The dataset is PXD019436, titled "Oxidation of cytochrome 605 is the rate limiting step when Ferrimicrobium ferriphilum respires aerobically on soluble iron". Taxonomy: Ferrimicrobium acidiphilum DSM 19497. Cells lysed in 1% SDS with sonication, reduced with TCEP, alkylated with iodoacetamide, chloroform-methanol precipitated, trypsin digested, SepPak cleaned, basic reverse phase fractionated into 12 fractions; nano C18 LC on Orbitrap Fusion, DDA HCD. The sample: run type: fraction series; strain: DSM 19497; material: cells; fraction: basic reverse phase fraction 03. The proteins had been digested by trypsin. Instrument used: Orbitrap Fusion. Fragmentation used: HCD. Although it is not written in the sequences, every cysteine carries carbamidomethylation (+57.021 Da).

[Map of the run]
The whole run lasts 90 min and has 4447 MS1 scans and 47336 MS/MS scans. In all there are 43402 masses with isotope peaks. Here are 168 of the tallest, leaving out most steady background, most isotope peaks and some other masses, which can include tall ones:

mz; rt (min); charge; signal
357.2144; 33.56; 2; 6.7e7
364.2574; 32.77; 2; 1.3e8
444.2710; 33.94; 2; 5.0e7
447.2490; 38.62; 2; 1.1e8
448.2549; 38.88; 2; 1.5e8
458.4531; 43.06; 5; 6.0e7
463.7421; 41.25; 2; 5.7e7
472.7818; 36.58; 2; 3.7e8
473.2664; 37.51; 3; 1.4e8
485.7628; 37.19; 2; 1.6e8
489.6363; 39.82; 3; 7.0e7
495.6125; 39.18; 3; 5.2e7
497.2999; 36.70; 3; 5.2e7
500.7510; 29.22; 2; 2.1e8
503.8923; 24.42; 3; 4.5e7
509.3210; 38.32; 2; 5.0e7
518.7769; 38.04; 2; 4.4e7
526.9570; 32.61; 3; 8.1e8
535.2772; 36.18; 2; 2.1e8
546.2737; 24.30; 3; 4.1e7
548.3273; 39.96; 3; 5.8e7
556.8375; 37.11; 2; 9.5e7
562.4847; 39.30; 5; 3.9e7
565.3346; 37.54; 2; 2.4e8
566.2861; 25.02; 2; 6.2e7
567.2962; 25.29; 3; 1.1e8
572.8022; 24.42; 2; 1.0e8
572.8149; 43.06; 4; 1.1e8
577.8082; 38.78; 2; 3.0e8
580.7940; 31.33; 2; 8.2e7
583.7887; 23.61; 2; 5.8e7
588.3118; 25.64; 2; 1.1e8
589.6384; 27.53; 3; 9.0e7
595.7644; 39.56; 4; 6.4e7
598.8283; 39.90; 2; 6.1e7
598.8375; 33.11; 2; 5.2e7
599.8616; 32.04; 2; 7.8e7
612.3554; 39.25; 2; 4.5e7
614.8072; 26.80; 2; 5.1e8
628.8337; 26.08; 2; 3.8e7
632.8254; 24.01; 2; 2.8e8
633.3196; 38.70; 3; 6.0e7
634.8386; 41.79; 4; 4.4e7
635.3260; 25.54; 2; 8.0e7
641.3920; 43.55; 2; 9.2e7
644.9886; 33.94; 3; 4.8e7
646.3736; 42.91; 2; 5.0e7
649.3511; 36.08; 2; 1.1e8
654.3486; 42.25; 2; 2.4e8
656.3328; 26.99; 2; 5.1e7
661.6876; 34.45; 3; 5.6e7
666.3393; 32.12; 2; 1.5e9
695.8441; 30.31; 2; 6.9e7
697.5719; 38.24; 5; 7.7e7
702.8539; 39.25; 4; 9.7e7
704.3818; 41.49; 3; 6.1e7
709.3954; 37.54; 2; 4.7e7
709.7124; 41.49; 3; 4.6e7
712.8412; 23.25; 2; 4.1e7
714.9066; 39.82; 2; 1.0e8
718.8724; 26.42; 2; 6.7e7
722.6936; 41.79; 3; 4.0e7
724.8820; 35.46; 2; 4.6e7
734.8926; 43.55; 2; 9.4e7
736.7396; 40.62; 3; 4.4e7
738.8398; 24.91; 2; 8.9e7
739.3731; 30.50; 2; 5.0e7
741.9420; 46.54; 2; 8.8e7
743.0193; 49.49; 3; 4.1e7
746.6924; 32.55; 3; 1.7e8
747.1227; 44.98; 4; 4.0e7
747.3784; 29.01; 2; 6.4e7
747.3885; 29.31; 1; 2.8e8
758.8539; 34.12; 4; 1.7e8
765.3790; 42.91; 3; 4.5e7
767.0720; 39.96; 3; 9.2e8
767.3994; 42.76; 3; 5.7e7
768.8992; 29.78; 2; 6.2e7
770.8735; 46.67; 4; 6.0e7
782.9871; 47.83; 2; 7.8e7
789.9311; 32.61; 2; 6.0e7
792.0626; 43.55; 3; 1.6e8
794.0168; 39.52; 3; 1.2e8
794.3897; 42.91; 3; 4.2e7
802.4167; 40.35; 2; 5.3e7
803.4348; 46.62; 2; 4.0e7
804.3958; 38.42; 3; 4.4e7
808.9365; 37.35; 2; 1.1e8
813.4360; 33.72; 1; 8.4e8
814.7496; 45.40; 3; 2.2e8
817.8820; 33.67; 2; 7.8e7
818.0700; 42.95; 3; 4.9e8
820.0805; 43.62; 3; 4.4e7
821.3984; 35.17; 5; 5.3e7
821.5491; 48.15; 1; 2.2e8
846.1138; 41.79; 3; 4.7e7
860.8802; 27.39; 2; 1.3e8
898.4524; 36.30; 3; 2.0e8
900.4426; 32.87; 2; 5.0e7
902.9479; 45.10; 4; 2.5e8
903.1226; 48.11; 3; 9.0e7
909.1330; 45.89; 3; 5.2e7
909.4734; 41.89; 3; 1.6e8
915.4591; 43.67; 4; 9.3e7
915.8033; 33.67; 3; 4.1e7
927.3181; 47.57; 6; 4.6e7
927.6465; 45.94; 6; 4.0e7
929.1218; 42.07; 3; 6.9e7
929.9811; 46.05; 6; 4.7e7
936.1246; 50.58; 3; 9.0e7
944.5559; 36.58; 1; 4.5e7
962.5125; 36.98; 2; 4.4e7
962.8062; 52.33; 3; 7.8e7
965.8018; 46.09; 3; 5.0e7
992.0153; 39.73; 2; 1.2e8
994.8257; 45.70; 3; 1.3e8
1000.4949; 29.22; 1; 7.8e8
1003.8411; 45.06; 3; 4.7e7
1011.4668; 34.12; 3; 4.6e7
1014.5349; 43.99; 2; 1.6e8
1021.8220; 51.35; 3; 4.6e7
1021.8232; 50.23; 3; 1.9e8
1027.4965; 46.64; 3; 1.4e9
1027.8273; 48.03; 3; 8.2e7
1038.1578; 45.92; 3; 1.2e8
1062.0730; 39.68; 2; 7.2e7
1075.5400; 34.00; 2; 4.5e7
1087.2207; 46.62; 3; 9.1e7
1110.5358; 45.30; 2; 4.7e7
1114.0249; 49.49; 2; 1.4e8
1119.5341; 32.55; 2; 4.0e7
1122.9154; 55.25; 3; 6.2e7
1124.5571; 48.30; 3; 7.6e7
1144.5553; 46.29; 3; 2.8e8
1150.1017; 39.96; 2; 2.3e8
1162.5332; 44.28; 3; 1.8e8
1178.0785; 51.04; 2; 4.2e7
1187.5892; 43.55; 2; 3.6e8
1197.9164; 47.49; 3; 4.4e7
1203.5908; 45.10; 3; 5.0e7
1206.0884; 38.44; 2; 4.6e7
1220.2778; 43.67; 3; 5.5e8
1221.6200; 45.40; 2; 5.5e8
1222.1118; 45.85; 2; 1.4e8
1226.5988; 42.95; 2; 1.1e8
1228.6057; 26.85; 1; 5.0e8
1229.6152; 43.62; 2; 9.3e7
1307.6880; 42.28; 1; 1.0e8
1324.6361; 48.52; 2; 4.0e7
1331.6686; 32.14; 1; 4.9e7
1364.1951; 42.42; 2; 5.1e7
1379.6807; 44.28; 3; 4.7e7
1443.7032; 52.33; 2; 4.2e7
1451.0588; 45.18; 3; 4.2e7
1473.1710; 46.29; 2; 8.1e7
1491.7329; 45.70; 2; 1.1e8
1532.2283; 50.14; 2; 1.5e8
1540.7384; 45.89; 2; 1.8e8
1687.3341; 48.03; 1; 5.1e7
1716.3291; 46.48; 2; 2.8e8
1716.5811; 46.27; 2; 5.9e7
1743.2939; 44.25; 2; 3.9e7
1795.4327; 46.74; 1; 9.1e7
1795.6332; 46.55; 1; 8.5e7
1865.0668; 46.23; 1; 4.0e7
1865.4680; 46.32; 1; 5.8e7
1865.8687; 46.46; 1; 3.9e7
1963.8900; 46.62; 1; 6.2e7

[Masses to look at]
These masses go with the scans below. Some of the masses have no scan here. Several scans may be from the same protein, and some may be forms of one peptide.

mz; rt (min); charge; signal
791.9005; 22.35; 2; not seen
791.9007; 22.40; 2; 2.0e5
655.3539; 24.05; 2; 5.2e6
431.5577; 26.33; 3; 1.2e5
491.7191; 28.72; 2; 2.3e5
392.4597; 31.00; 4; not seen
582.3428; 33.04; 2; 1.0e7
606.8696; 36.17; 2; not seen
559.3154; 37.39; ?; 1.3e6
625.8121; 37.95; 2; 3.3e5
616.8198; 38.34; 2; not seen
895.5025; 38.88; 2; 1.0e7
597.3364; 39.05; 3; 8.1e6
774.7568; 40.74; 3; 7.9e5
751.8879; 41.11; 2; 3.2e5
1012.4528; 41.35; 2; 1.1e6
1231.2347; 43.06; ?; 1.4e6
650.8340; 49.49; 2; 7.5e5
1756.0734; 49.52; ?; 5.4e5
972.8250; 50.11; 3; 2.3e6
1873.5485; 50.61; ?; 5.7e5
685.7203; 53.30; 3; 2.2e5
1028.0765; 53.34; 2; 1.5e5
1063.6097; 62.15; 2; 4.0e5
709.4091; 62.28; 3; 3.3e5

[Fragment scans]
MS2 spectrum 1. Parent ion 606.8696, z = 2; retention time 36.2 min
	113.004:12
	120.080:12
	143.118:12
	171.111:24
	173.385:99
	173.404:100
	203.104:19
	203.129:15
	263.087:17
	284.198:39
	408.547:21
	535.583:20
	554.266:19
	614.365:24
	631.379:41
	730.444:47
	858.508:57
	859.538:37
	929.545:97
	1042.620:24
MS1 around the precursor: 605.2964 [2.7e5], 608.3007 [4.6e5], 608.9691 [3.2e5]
Top candidate: GLLAQVQLVGSK (fairly high, 90%)
Protein: Uncharacterized protein (FEAC_18150, A0A0D8FT46)
Peak identities:
* 929.545 = y9
* 858.508 = y8
* 730.444 = y7
* 631.379 = y6
* 284.198 = b3
* 1042.620 = y10
* 171.111 = b2
* 143.118 = a2

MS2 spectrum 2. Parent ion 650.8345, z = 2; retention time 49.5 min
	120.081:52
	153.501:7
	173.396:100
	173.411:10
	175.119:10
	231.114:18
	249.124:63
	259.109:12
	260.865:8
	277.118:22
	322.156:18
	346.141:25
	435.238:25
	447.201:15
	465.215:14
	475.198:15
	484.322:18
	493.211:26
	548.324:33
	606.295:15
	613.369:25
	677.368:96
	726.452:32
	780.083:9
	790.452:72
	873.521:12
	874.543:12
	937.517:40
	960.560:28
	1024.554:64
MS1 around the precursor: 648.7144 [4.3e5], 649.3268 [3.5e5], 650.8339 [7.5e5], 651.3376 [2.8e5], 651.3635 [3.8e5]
Top candidate: EFSFLELLM(+15.99)R (high, 99%)
Protein: Transcriptional regulatory protein TcrA (tcrA, A0A0D8FYZ5)
Peak identities:
* 677.368 = y5
* 790.452 = y6
* 1024.554 = y8
* 249.124 = a2
* 120.081 = immonium F
* 937.517 = y7
* 548.324 = y4
* 726.452 = y6-CH4SO
* 493.211 = b4-H2O
* 346.141 = b3-H2O
* 435.238 = y3
* 613.369 = y5-CH4SO
* 277.118 = b2
* 322.156 = y2
* 484.322 = y4-CH4SO
* 606.295 = b5-H2O
* 873.521 = y7-CH4SO
* 259.109 = b2-H2O
* 175.119 = y1

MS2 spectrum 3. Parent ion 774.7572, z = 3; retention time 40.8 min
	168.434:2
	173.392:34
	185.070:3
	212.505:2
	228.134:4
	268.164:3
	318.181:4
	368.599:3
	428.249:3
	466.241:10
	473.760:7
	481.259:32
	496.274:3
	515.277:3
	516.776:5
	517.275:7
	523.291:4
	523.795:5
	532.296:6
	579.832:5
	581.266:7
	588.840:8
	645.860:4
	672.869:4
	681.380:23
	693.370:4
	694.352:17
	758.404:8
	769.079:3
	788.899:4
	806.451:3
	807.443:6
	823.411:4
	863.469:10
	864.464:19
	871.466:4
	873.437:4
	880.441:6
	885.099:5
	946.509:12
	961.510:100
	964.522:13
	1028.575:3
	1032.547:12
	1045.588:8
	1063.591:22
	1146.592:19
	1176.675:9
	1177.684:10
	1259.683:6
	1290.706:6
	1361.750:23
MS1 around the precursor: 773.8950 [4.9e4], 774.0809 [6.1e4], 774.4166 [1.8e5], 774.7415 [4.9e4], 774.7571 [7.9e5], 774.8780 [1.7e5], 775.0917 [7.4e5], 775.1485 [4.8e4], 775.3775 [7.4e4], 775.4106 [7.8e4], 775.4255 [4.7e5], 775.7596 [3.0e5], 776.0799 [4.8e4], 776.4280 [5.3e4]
Top candidate: SGLALNHGITVLNAPGLIDAGYR (high, 99%)
Protein: dUTP diphosphatase (dut, A0A0D8FSH3)
Peak identities:
* 961.510 = y9
* 481.259 = y9++
* 1361.750 = b14
* 681.380 = b14++
* 1063.591 = b11
* 1146.592 = y11
* 864.464 = y8
* 694.352 = y6
* 964.522 = b10
* 1032.547 = y10
* 946.509 = b10-H2O
* 863.469 = b9
* 466.241 = y4
* 1177.684 = b12 isotope
* 1176.675 = b12
* 1045.588 = b11-H2O
* 588.840 = b12++
* 581.266 = y5
* 473.760 = b10-H2O++
* 807.443 = y7
* 1290.706 = b13
* 1259.683 = y12
* 532.296 = b11++
* 579.832 = b12-H2O++
* 523.795 = b11-H2O++ isotope
* 516.776 = y10++
* 228.134 = internal-LN
* 523.291 = b11-H2O++
* 693.370 = b7
* 672.869 = b14-NH3++
* 645.860 = b13++
* 496.274 = internal-PGLID
* 268.164 = internal-PGL
* 806.451 = b17-NH3++
* 428.249 = internal-TVLN
* 769.079 = precursor-NH3+++

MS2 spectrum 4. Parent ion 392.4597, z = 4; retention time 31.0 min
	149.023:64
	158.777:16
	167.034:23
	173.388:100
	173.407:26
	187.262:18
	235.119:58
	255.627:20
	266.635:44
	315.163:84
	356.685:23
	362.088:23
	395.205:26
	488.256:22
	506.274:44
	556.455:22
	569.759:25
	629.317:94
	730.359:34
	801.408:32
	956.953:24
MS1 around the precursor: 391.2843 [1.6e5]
Top candidate: PHSLAFLATPHGYR (high, 99%)
Protein: Uncharacterized protein (FEAC_18150, A0A0D8FT46)
Peak identities:
* 629.317 = y5
* 315.163 = y5++
* 235.119 = b2
* 266.635 = y4++
* 506.274 = b5
* 730.359 = y6
* 801.408 = y7
* 395.205 = y3
* 356.685 = y6-H2O++

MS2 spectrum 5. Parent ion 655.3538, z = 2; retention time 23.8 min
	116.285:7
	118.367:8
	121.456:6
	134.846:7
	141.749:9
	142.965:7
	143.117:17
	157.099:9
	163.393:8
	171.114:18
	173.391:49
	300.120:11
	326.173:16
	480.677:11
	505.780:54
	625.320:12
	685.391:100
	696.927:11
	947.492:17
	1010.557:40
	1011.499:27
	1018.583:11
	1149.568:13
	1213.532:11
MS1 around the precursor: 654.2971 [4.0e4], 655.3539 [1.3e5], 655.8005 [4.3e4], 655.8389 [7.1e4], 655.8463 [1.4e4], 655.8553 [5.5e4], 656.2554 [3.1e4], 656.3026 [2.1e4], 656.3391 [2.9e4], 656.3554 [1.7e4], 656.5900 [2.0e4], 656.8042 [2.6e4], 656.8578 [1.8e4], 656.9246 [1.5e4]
Top candidate: unassigned

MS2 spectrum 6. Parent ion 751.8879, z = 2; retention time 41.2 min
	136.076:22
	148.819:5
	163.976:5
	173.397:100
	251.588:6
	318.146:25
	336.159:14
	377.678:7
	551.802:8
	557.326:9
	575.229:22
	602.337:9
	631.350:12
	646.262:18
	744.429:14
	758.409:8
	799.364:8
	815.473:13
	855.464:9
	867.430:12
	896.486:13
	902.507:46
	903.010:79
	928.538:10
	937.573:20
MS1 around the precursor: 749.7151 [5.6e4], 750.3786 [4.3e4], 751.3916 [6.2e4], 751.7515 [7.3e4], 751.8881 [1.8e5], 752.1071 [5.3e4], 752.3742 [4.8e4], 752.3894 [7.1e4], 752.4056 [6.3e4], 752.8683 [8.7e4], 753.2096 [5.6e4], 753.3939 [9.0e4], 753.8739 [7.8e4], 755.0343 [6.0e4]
Top candidate: ILSPYAVLAPNCAN (low, 60%) or something unlisted (low, 40%)
Protein: Uncharacterized protein (FEAC_18150, A0A0D8FT46), if the peptide is right
Peak identities:
* 575.229 = y5
* 136.076 = immonium Y
* 646.262 = y6
* 744.429 = b7
* 928.538 = b9

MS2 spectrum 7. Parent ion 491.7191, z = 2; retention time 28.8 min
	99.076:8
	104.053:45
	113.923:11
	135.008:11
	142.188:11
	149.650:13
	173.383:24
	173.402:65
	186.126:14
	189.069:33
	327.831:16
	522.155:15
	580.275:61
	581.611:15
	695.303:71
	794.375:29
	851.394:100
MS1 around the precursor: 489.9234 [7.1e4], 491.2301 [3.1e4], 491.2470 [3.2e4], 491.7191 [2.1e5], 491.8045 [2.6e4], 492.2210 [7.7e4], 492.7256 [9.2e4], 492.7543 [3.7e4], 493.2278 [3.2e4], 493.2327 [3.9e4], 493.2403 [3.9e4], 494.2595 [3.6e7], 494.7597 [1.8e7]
Top candidate: MGVDFEER (high, 99%)
Protein: Putative peptidase (FEAC_09800, A0A0D8FVF7)
Peak identities:
* 851.394 = y7
* 695.303 = y5
* 580.275 = y4
* 104.053 = immonium M
* 189.069 = b2
* 794.375 = y6

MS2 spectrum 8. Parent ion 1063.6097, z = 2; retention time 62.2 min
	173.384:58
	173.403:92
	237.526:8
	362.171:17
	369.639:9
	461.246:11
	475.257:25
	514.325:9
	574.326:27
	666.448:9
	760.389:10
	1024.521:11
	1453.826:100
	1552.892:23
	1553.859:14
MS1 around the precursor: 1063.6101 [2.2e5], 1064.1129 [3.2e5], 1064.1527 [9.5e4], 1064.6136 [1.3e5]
Top candidate: FDVLVVPSVVAEAEQIILGK (low, 60%) or something unlisted (low, 40%)
Protein: Bifunctional purine biosynthesis protein PurH (purH, A0A0D8FSY9), if the peptide is right
Peak identities:
* 1453.826 = y14
* 574.326 = b5
* 475.257 = b4
* 1552.892 = y15
* 362.171 = b3

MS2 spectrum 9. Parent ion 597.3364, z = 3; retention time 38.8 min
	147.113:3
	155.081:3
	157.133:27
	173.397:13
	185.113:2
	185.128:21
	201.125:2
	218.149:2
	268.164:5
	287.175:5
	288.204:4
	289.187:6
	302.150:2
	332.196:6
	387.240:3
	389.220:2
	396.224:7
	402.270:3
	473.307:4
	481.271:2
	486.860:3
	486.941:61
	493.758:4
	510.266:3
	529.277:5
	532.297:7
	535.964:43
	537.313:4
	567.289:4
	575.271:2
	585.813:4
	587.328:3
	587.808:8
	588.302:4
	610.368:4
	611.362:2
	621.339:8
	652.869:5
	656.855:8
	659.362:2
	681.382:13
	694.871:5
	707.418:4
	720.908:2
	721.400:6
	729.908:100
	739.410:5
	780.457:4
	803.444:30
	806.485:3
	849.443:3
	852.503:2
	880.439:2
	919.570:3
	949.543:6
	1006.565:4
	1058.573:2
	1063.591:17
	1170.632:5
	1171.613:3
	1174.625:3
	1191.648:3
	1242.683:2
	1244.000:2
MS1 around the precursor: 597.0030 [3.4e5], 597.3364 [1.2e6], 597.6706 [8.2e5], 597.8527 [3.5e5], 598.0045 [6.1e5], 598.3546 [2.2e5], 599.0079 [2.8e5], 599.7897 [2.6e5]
Top candidate: AIFPGLQGGPLEHAIAAK (high, 99%)
Protein: Serine hydroxymethyltransferase (glyA, A0A0D8FYN4)
Peak identities:
* 729.908 = y15++
* 486.941 = y15+++
* 535.964 = y16+++
* 803.444 = y16++
* 157.133 = a2
* 185.128 = b2
* 1063.591 = y11
* 681.382 = y14++
* 587.808 = y12-NH3++
* 396.224 = internal-PGLQ
* 532.297 = y11++
* 332.196 = b3
* 289.187 = y3
* 721.400 = y7-H2O
* 949.543 = y9
* 739.410 = y7
* 694.871 = b14++
* 268.164 = internal-PGL
* 652.869 = y13++
* 610.368 = y6
* 1006.565 = y10
* 473.307 = y5
* 155.081 = internal-PG
* 587.328 = y12-H2O++
* 1191.648 = y12
* 402.270 = y4
* 147.113 = y1
* 1174.625 = y12-NH3
* 510.266 = internal-PGLQGG
* 852.503 = y8
* 218.149 = y2
* 720.908 = y15-H2O++
* 302.150 = internal-FPG
* 201.125 = y2-NH3

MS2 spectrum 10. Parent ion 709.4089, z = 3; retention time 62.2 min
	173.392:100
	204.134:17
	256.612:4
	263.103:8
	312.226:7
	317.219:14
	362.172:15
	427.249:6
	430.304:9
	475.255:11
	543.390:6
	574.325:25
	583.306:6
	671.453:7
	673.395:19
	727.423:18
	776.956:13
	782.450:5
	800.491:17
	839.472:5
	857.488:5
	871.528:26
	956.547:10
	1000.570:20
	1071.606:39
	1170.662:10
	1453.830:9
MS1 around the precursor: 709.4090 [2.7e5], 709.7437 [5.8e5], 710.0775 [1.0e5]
Top candidate: FDVLVVPSVVAEAEQIILGK (high, 99%)
Protein: Bifunctional purine biosynthesis protein PurH (purH, A0A0D8FSY9)
Peak identities:
* 1071.606 = y10
* 871.528 = y8
* 574.325 = b5
* 1000.570 = y9
* 673.395 = b6
* 727.423 = y14++
* 800.491 = y7
* 204.134 = y2
* 362.172 = b3
* 317.219 = y3
* 776.956 = y15++
* 475.255 = b4
* 956.547 = b9
* 430.304 = y4
* 1453.830 = y14
* 263.103 = b2
* 671.453 = y6
* 543.390 = y5
* 583.306 = internal-PSVVAE
* 839.472 = b8-H2O
* 857.488 = b8

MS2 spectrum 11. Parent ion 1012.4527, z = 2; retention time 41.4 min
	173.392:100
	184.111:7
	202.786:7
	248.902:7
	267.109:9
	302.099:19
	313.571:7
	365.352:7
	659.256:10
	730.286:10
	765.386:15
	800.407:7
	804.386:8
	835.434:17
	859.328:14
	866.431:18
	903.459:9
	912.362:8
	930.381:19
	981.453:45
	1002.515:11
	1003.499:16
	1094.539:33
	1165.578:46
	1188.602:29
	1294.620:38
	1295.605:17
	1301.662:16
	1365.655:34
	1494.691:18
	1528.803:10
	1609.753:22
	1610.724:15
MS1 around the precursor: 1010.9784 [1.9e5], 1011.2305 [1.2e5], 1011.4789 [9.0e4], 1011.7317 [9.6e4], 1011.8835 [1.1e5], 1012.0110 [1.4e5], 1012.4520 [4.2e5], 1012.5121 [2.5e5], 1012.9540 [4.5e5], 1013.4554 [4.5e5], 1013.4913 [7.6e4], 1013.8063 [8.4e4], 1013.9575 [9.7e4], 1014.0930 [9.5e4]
Top candidate: DGELDEAEALDTGADDFLK (high, 99%)
Protein: Transcriptional regulatory protein TcrA (tcrA, A0A0D8FYZ5)
Peak identities:
* 1165.578 = y11
* 981.453 = y9
* 1294.620 = y12
* 1365.655 = y13
* 1094.539 = y10
* 1609.753 = y15
* 302.099 = b3
* 930.381 = b9
* 866.431 = y8
* 1494.691 = y14
* 765.386 = y7
* 859.328 = b8
* 659.256 = b6
* 730.286 = b7
* 912.362 = b9-H2O
Further peaks fit a co-eluting peptide: EHLDNLIWVVNCNLQR (2+), giving b2 267.109, y6 804.386, b7 835.434, y8 1002.515, y9 1188.602, y12 1528.803

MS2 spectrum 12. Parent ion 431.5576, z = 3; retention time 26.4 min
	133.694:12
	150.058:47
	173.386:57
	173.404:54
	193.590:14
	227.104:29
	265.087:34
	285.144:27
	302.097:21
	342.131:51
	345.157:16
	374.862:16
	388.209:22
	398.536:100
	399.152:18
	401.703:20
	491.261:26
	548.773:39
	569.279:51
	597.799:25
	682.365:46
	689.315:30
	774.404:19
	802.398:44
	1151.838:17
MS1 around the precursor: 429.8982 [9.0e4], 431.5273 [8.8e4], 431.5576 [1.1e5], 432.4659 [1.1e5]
Top candidate: VPDDALIHAQ(+0.98)GR (medium, 80%) or something unlisted (very low, 20%)
Protein: ACR (FEAC_08000, A0A0D8FW91), if the peptide is right
Peak identities:
* 398.536 = y11+++
* 569.279 = y5
* 682.365 = y6
* 548.773 = y10++
* 285.144 = y5++
* 491.261 = y9++
* 302.097 = internal-DDA
* 399.152 = internal-PDDA

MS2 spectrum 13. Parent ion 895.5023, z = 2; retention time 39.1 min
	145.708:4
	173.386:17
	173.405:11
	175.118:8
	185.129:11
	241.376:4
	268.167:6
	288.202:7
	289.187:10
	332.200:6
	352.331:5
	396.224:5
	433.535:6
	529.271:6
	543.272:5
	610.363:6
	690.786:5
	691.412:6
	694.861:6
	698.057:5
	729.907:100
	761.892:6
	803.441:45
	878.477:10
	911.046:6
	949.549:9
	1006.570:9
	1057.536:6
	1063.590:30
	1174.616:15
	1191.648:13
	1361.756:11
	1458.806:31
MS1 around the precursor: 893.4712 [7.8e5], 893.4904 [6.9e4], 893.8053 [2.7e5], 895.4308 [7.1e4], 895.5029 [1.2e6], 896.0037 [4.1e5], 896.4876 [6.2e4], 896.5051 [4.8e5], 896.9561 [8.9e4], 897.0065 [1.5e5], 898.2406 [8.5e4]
The same neutral mass as scan 9, in a different charge state and at about the same time. Shared peaks include scan 9's y3, y6, y9, y10, y11, y12, y15++ and y16++.
Top candidate: AIFPGLQGGPLEHAIAAK (high, 99%)
Protein: Serine hydroxymethyltransferase (glyA, A0A0D8FYN4)
Peak identities:
* 729.907 = y15++
* 803.441 = y16++
* 1458.806 = y15
* 1063.590 = y11
* 1174.616 = y12-NH3
* 1191.648 = y12
* 185.129 = b2
* 1361.756 = y14
* 289.187 = y3
* 949.549 = y9
* 1006.570 = y10
* 332.200 = b3
* 268.167 = internal-PGL
* 610.363 = y6
* 396.224 = internal-PGLQ

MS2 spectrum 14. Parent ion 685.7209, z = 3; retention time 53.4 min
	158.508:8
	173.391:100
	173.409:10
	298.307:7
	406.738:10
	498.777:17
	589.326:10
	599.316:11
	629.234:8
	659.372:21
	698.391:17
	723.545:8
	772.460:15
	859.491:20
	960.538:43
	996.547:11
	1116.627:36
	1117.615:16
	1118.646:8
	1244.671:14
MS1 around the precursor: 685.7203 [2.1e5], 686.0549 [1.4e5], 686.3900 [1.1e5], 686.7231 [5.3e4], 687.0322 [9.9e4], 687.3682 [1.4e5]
Top candidate: QAGLTQVLQGVTSIEEILR (high, 99%)
Protein: Type II secretion system protein E (epsE1, A0A0D8FY78)
Peak identities:
* 960.538 = y8
* 1116.627 = y10
* 659.372 = y5
* 859.491 = y7
* 698.391 = b7
* 772.460 = y6
* 1244.671 = y11
* 599.316 = b6
* 996.547 = b10

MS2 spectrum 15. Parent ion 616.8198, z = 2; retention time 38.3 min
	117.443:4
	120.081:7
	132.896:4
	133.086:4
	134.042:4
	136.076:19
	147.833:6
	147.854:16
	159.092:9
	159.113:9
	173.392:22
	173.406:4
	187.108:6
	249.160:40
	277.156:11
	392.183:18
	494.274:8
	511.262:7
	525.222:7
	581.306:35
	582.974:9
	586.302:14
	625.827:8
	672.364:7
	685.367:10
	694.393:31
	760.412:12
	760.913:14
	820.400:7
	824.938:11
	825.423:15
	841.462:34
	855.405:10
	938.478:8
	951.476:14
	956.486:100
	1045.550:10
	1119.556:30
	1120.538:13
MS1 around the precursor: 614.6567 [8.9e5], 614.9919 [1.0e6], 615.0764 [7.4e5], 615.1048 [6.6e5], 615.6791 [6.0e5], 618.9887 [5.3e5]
Top candidate: IYDFISYGVR (high, 99%)
Protein: Serine hydroxymethyltransferase (glyA, A0A0D8FYN4)
Peak identities:
* 956.486 = y8
* 249.160 = a2
* 581.306 = y5
* 841.462 = y7
* 694.393 = y6
* 1119.556 = y9
* 136.076 = immonium Y
* 392.183 = b3
* 277.156 = b2
* 938.478 = y8-H2O
* 494.274 = y4
* 120.081 = immonium F

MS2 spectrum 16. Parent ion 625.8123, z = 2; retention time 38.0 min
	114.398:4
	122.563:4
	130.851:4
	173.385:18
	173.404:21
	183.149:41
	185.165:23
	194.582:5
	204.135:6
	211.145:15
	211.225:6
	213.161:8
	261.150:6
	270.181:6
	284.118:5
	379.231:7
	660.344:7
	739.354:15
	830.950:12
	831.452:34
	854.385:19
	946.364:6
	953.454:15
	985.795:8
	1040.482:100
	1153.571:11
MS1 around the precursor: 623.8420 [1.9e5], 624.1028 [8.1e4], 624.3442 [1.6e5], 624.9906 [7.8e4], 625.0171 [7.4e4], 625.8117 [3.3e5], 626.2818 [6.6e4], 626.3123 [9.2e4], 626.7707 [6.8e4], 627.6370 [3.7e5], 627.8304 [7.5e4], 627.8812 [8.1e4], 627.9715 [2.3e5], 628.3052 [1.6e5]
Top candidate: PISVDFSWSGR (high, 99%)
Protein: Uncharacterized protein (FEAC_18150, A0A0D8FT46)
Peak identities:
* 1040.482 = y9
* 183.149 = a2
* 854.385 = y7
* 211.145 = b2
* 953.454 = y8
* 739.354 = y6
* 1153.571 = y10
* 379.231 = b4-H2O
* 270.181 = a3

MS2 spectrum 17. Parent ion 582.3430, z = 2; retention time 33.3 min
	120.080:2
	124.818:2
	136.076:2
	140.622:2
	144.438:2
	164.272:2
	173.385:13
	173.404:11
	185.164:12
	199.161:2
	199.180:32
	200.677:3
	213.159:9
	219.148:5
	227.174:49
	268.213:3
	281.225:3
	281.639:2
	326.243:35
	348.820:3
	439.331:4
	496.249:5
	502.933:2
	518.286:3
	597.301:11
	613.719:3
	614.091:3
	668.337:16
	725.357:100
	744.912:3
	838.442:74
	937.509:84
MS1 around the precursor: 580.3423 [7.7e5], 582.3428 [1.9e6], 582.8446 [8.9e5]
Top candidate: LIVIGATAYSR (high, 99%)
Protein: Serine hydroxymethyltransferase (glyA, A0A0D8FYN4)
Peak identities:
* 725.357 = y7
* 937.509 = y9
* 838.442 = y8
* 227.174 = b2
* 326.243 = b3
* 199.180 = a2
* 668.337 = y6
* 185.164 = internal-IV-CO
* 597.301 = y5
* 213.159 = internal-IV
* 496.249 = y4
* 439.331 = b4
* 136.076 = immonium Y

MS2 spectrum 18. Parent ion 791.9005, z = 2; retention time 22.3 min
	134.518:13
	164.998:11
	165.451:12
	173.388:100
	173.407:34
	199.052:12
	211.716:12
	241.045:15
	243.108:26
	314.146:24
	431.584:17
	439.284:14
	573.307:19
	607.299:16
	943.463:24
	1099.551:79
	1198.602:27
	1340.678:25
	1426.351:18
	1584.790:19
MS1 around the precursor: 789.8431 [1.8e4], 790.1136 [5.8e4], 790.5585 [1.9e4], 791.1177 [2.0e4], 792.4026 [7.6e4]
Top candidate: NQAAVGVGQGQPSRVD (fairly high, 90%)
Protein: Bifunctional purine biosynthesis protein PurH (purH, A0A0D8FSY9)
Peak identities:
* 1099.551 = y11
* 1198.602 = y12
* 243.108 = b2
* 1340.678 = y14
* 314.146 = b3
* 943.463 = y9
* 573.307 = y5

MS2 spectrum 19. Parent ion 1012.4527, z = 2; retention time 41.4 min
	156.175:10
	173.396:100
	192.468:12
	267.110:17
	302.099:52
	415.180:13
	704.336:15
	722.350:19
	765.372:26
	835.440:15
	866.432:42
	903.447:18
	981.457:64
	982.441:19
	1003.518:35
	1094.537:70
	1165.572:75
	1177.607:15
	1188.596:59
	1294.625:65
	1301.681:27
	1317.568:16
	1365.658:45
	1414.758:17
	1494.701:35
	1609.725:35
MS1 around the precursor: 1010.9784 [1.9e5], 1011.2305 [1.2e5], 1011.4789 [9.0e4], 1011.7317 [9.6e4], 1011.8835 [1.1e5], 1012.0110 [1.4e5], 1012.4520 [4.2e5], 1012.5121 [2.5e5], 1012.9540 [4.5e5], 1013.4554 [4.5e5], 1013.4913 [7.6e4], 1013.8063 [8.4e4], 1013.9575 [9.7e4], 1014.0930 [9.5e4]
The same precursor as scan 11 and at about the same time. Recurring here: that scan's y8, y9, y10, y11, y12, y13, y14 and y15.
Top candidate: DGELDEAEALDTGADDFLK (high, 99%)
Protein: Transcriptional regulatory protein TcrA (tcrA, A0A0D8FYZ5)
Peak identities:
* 1165.572 = y11
* 1094.537 = y10
* 1294.625 = y12
* 981.457 = y9
* 302.099 = b3
* 1365.658 = y13
* 866.432 = y8
* 1609.725 = y15
* 1494.701 = y14
* 765.372 = y7
* 415.180 = b4
Further peaks fit a co-eluting peptide: EHLDNLIWVVNCNLQR (2+), giving b2 267.110, b6 722.350, y7 903.447, y9 1188.596, y10 1301.681, y11 1414.758

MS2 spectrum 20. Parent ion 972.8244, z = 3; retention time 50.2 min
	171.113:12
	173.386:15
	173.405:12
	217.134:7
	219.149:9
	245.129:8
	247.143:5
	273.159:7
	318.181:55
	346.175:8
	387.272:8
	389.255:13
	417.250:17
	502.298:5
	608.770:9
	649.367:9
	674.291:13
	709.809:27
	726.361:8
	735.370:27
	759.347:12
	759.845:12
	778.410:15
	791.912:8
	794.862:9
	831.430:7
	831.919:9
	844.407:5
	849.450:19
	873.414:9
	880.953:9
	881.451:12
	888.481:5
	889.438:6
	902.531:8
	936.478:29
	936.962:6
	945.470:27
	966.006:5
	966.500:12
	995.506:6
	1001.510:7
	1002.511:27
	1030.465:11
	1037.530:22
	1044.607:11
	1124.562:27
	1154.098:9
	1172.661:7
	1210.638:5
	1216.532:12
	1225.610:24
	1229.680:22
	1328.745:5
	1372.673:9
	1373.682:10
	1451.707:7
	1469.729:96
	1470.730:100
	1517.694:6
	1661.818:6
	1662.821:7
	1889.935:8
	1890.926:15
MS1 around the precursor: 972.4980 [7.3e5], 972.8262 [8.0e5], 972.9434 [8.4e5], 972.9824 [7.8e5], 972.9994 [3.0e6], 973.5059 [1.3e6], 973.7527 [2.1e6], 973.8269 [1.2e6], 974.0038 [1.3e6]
Top candidate: VPSQAEMTDAWMAVAVGQAAASNAVTIVK (fairly high, 90%)
Protein: Bifunctional purine biosynthesis protein PurH (purH, A0A0D8FSY9)
Peak identities:
* 1229.680 = y13
* 1216.532 = b11
* 1030.465 = b10
* 1044.607 = y11
* 902.531 = y9
* 1172.661 = y12
* 1517.694 = b14
* 1328.745 = y14

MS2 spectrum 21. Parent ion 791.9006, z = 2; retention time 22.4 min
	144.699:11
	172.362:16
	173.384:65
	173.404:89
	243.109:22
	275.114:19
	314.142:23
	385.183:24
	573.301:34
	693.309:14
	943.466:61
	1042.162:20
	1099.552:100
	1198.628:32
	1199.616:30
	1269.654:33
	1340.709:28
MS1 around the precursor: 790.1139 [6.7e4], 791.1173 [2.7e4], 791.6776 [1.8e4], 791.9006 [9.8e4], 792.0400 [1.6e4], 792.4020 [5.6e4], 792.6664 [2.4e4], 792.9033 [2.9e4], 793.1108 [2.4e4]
The same precursor as scan 18 and at about the same time. The peaks in common include that scan's b2, b3, y5, y9, y11 and y12.
Top candidate: NQAAVGVGQGQPSRVD (fairly high, 90%)
Protein: Bifunctional purine biosynthesis protein PurH (purH, A0A0D8FSY9)
Peak identities:
* 1099.552 = y11
* 943.466 = y9
* 573.301 = y5
* 1269.654 = y13
* 1198.628 = y12
* 1340.709 = y14
* 385.183 = b4
* 314.142 = b3
* 243.109 = b2

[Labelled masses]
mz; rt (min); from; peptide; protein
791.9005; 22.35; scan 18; NQAAVGVGQGQPSRVD; purH
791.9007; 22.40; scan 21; NQAAVGVGQGQPSRVD; purH
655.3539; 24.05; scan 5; unknown; -
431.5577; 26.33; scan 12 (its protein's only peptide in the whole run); VPDDALIHAQ(+0.98)GR (uncertain); ACR (A0A0D8FW91), if the peptide is right (rests on one peptide)
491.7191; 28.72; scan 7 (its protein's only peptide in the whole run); MGVDFEER; Putative peptidase (A0A0D8FVF7) (rests on one peptide)
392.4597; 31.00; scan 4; PHSLAFLATPHGYR; Uncharacterized protein (A0A0D8FT46)
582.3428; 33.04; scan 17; LIVIGATAYSR; glyA
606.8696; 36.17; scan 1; GLLAQVQLVGSK; Uncharacterized protein (A0A0D8FT46)
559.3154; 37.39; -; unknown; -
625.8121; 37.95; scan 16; PISVDFSWSGR; Uncharacterized protein (A0A0D8FT46)
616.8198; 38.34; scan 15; IYDFISYGVR; glyA
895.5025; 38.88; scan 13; AIFPGLQGGPLEHAIAAK; glyA
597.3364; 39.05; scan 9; AIFPGLQGGPLEHAIAAK; glyA
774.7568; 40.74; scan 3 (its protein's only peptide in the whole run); SGLALNHGITVLNAPGLIDAGYR; dut (rests on one peptide)
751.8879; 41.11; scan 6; ILSPYAVLAPNCAN (uncertain); Uncharacterized protein (A0A0D8FT46), if the peptide is right
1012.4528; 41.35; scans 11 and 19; DGELDEAEALDTGADDFLK; tcrA
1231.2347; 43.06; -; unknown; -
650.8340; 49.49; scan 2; EFSFLELLM(+15.99)R; tcrA
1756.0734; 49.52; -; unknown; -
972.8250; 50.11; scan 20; VPSQAEMTDAWMAVAVGQAAASNAVTIVK; purH
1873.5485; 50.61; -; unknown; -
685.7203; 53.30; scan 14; QAGLTQVLQGVTSIEEILR; epsE1
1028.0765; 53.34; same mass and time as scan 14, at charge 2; QAGLTQVLQGVTSIEEILR; epsE1
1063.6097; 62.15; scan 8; FDVLVVPSVVAEAEQIILGK (uncertain); purH, if the peptide is right
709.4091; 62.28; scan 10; FDVLVVPSVVAEAEQIILGK; purH

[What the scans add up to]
- Scans 1, 4 and 16: 3 peptides of Uncharacterized protein (FEAC_18150, A0A0D8FT46). These scans cover residues 47-57, 95-108 and 475-486 of its 609 residues. Scan 6 may belong here too.
- Scans 2, 11 and 19: 2 peptides of Transcriptional regulatory protein TcrA (tcrA, A0A0D8FYZ5). These scans cover residues 82-100 and 154-163 of its 238 residues.
- Scans 9, 13, 15 and 17: 3 peptides of Serine hydroxymethyltransferase (glyA, A0A0D8FYN4). These scans cover residues 138-147, 172-182 and 261-278 of its 426 residues.
- Scans 10, 18, 20 and 21: 3 peptides of Bifunctional purine biosynthesis protein PurH (purH, A0A0D8FSY9). These scans cover residues 312-331 and 377-421 of its 495 residues. Scan 8 may belong here too.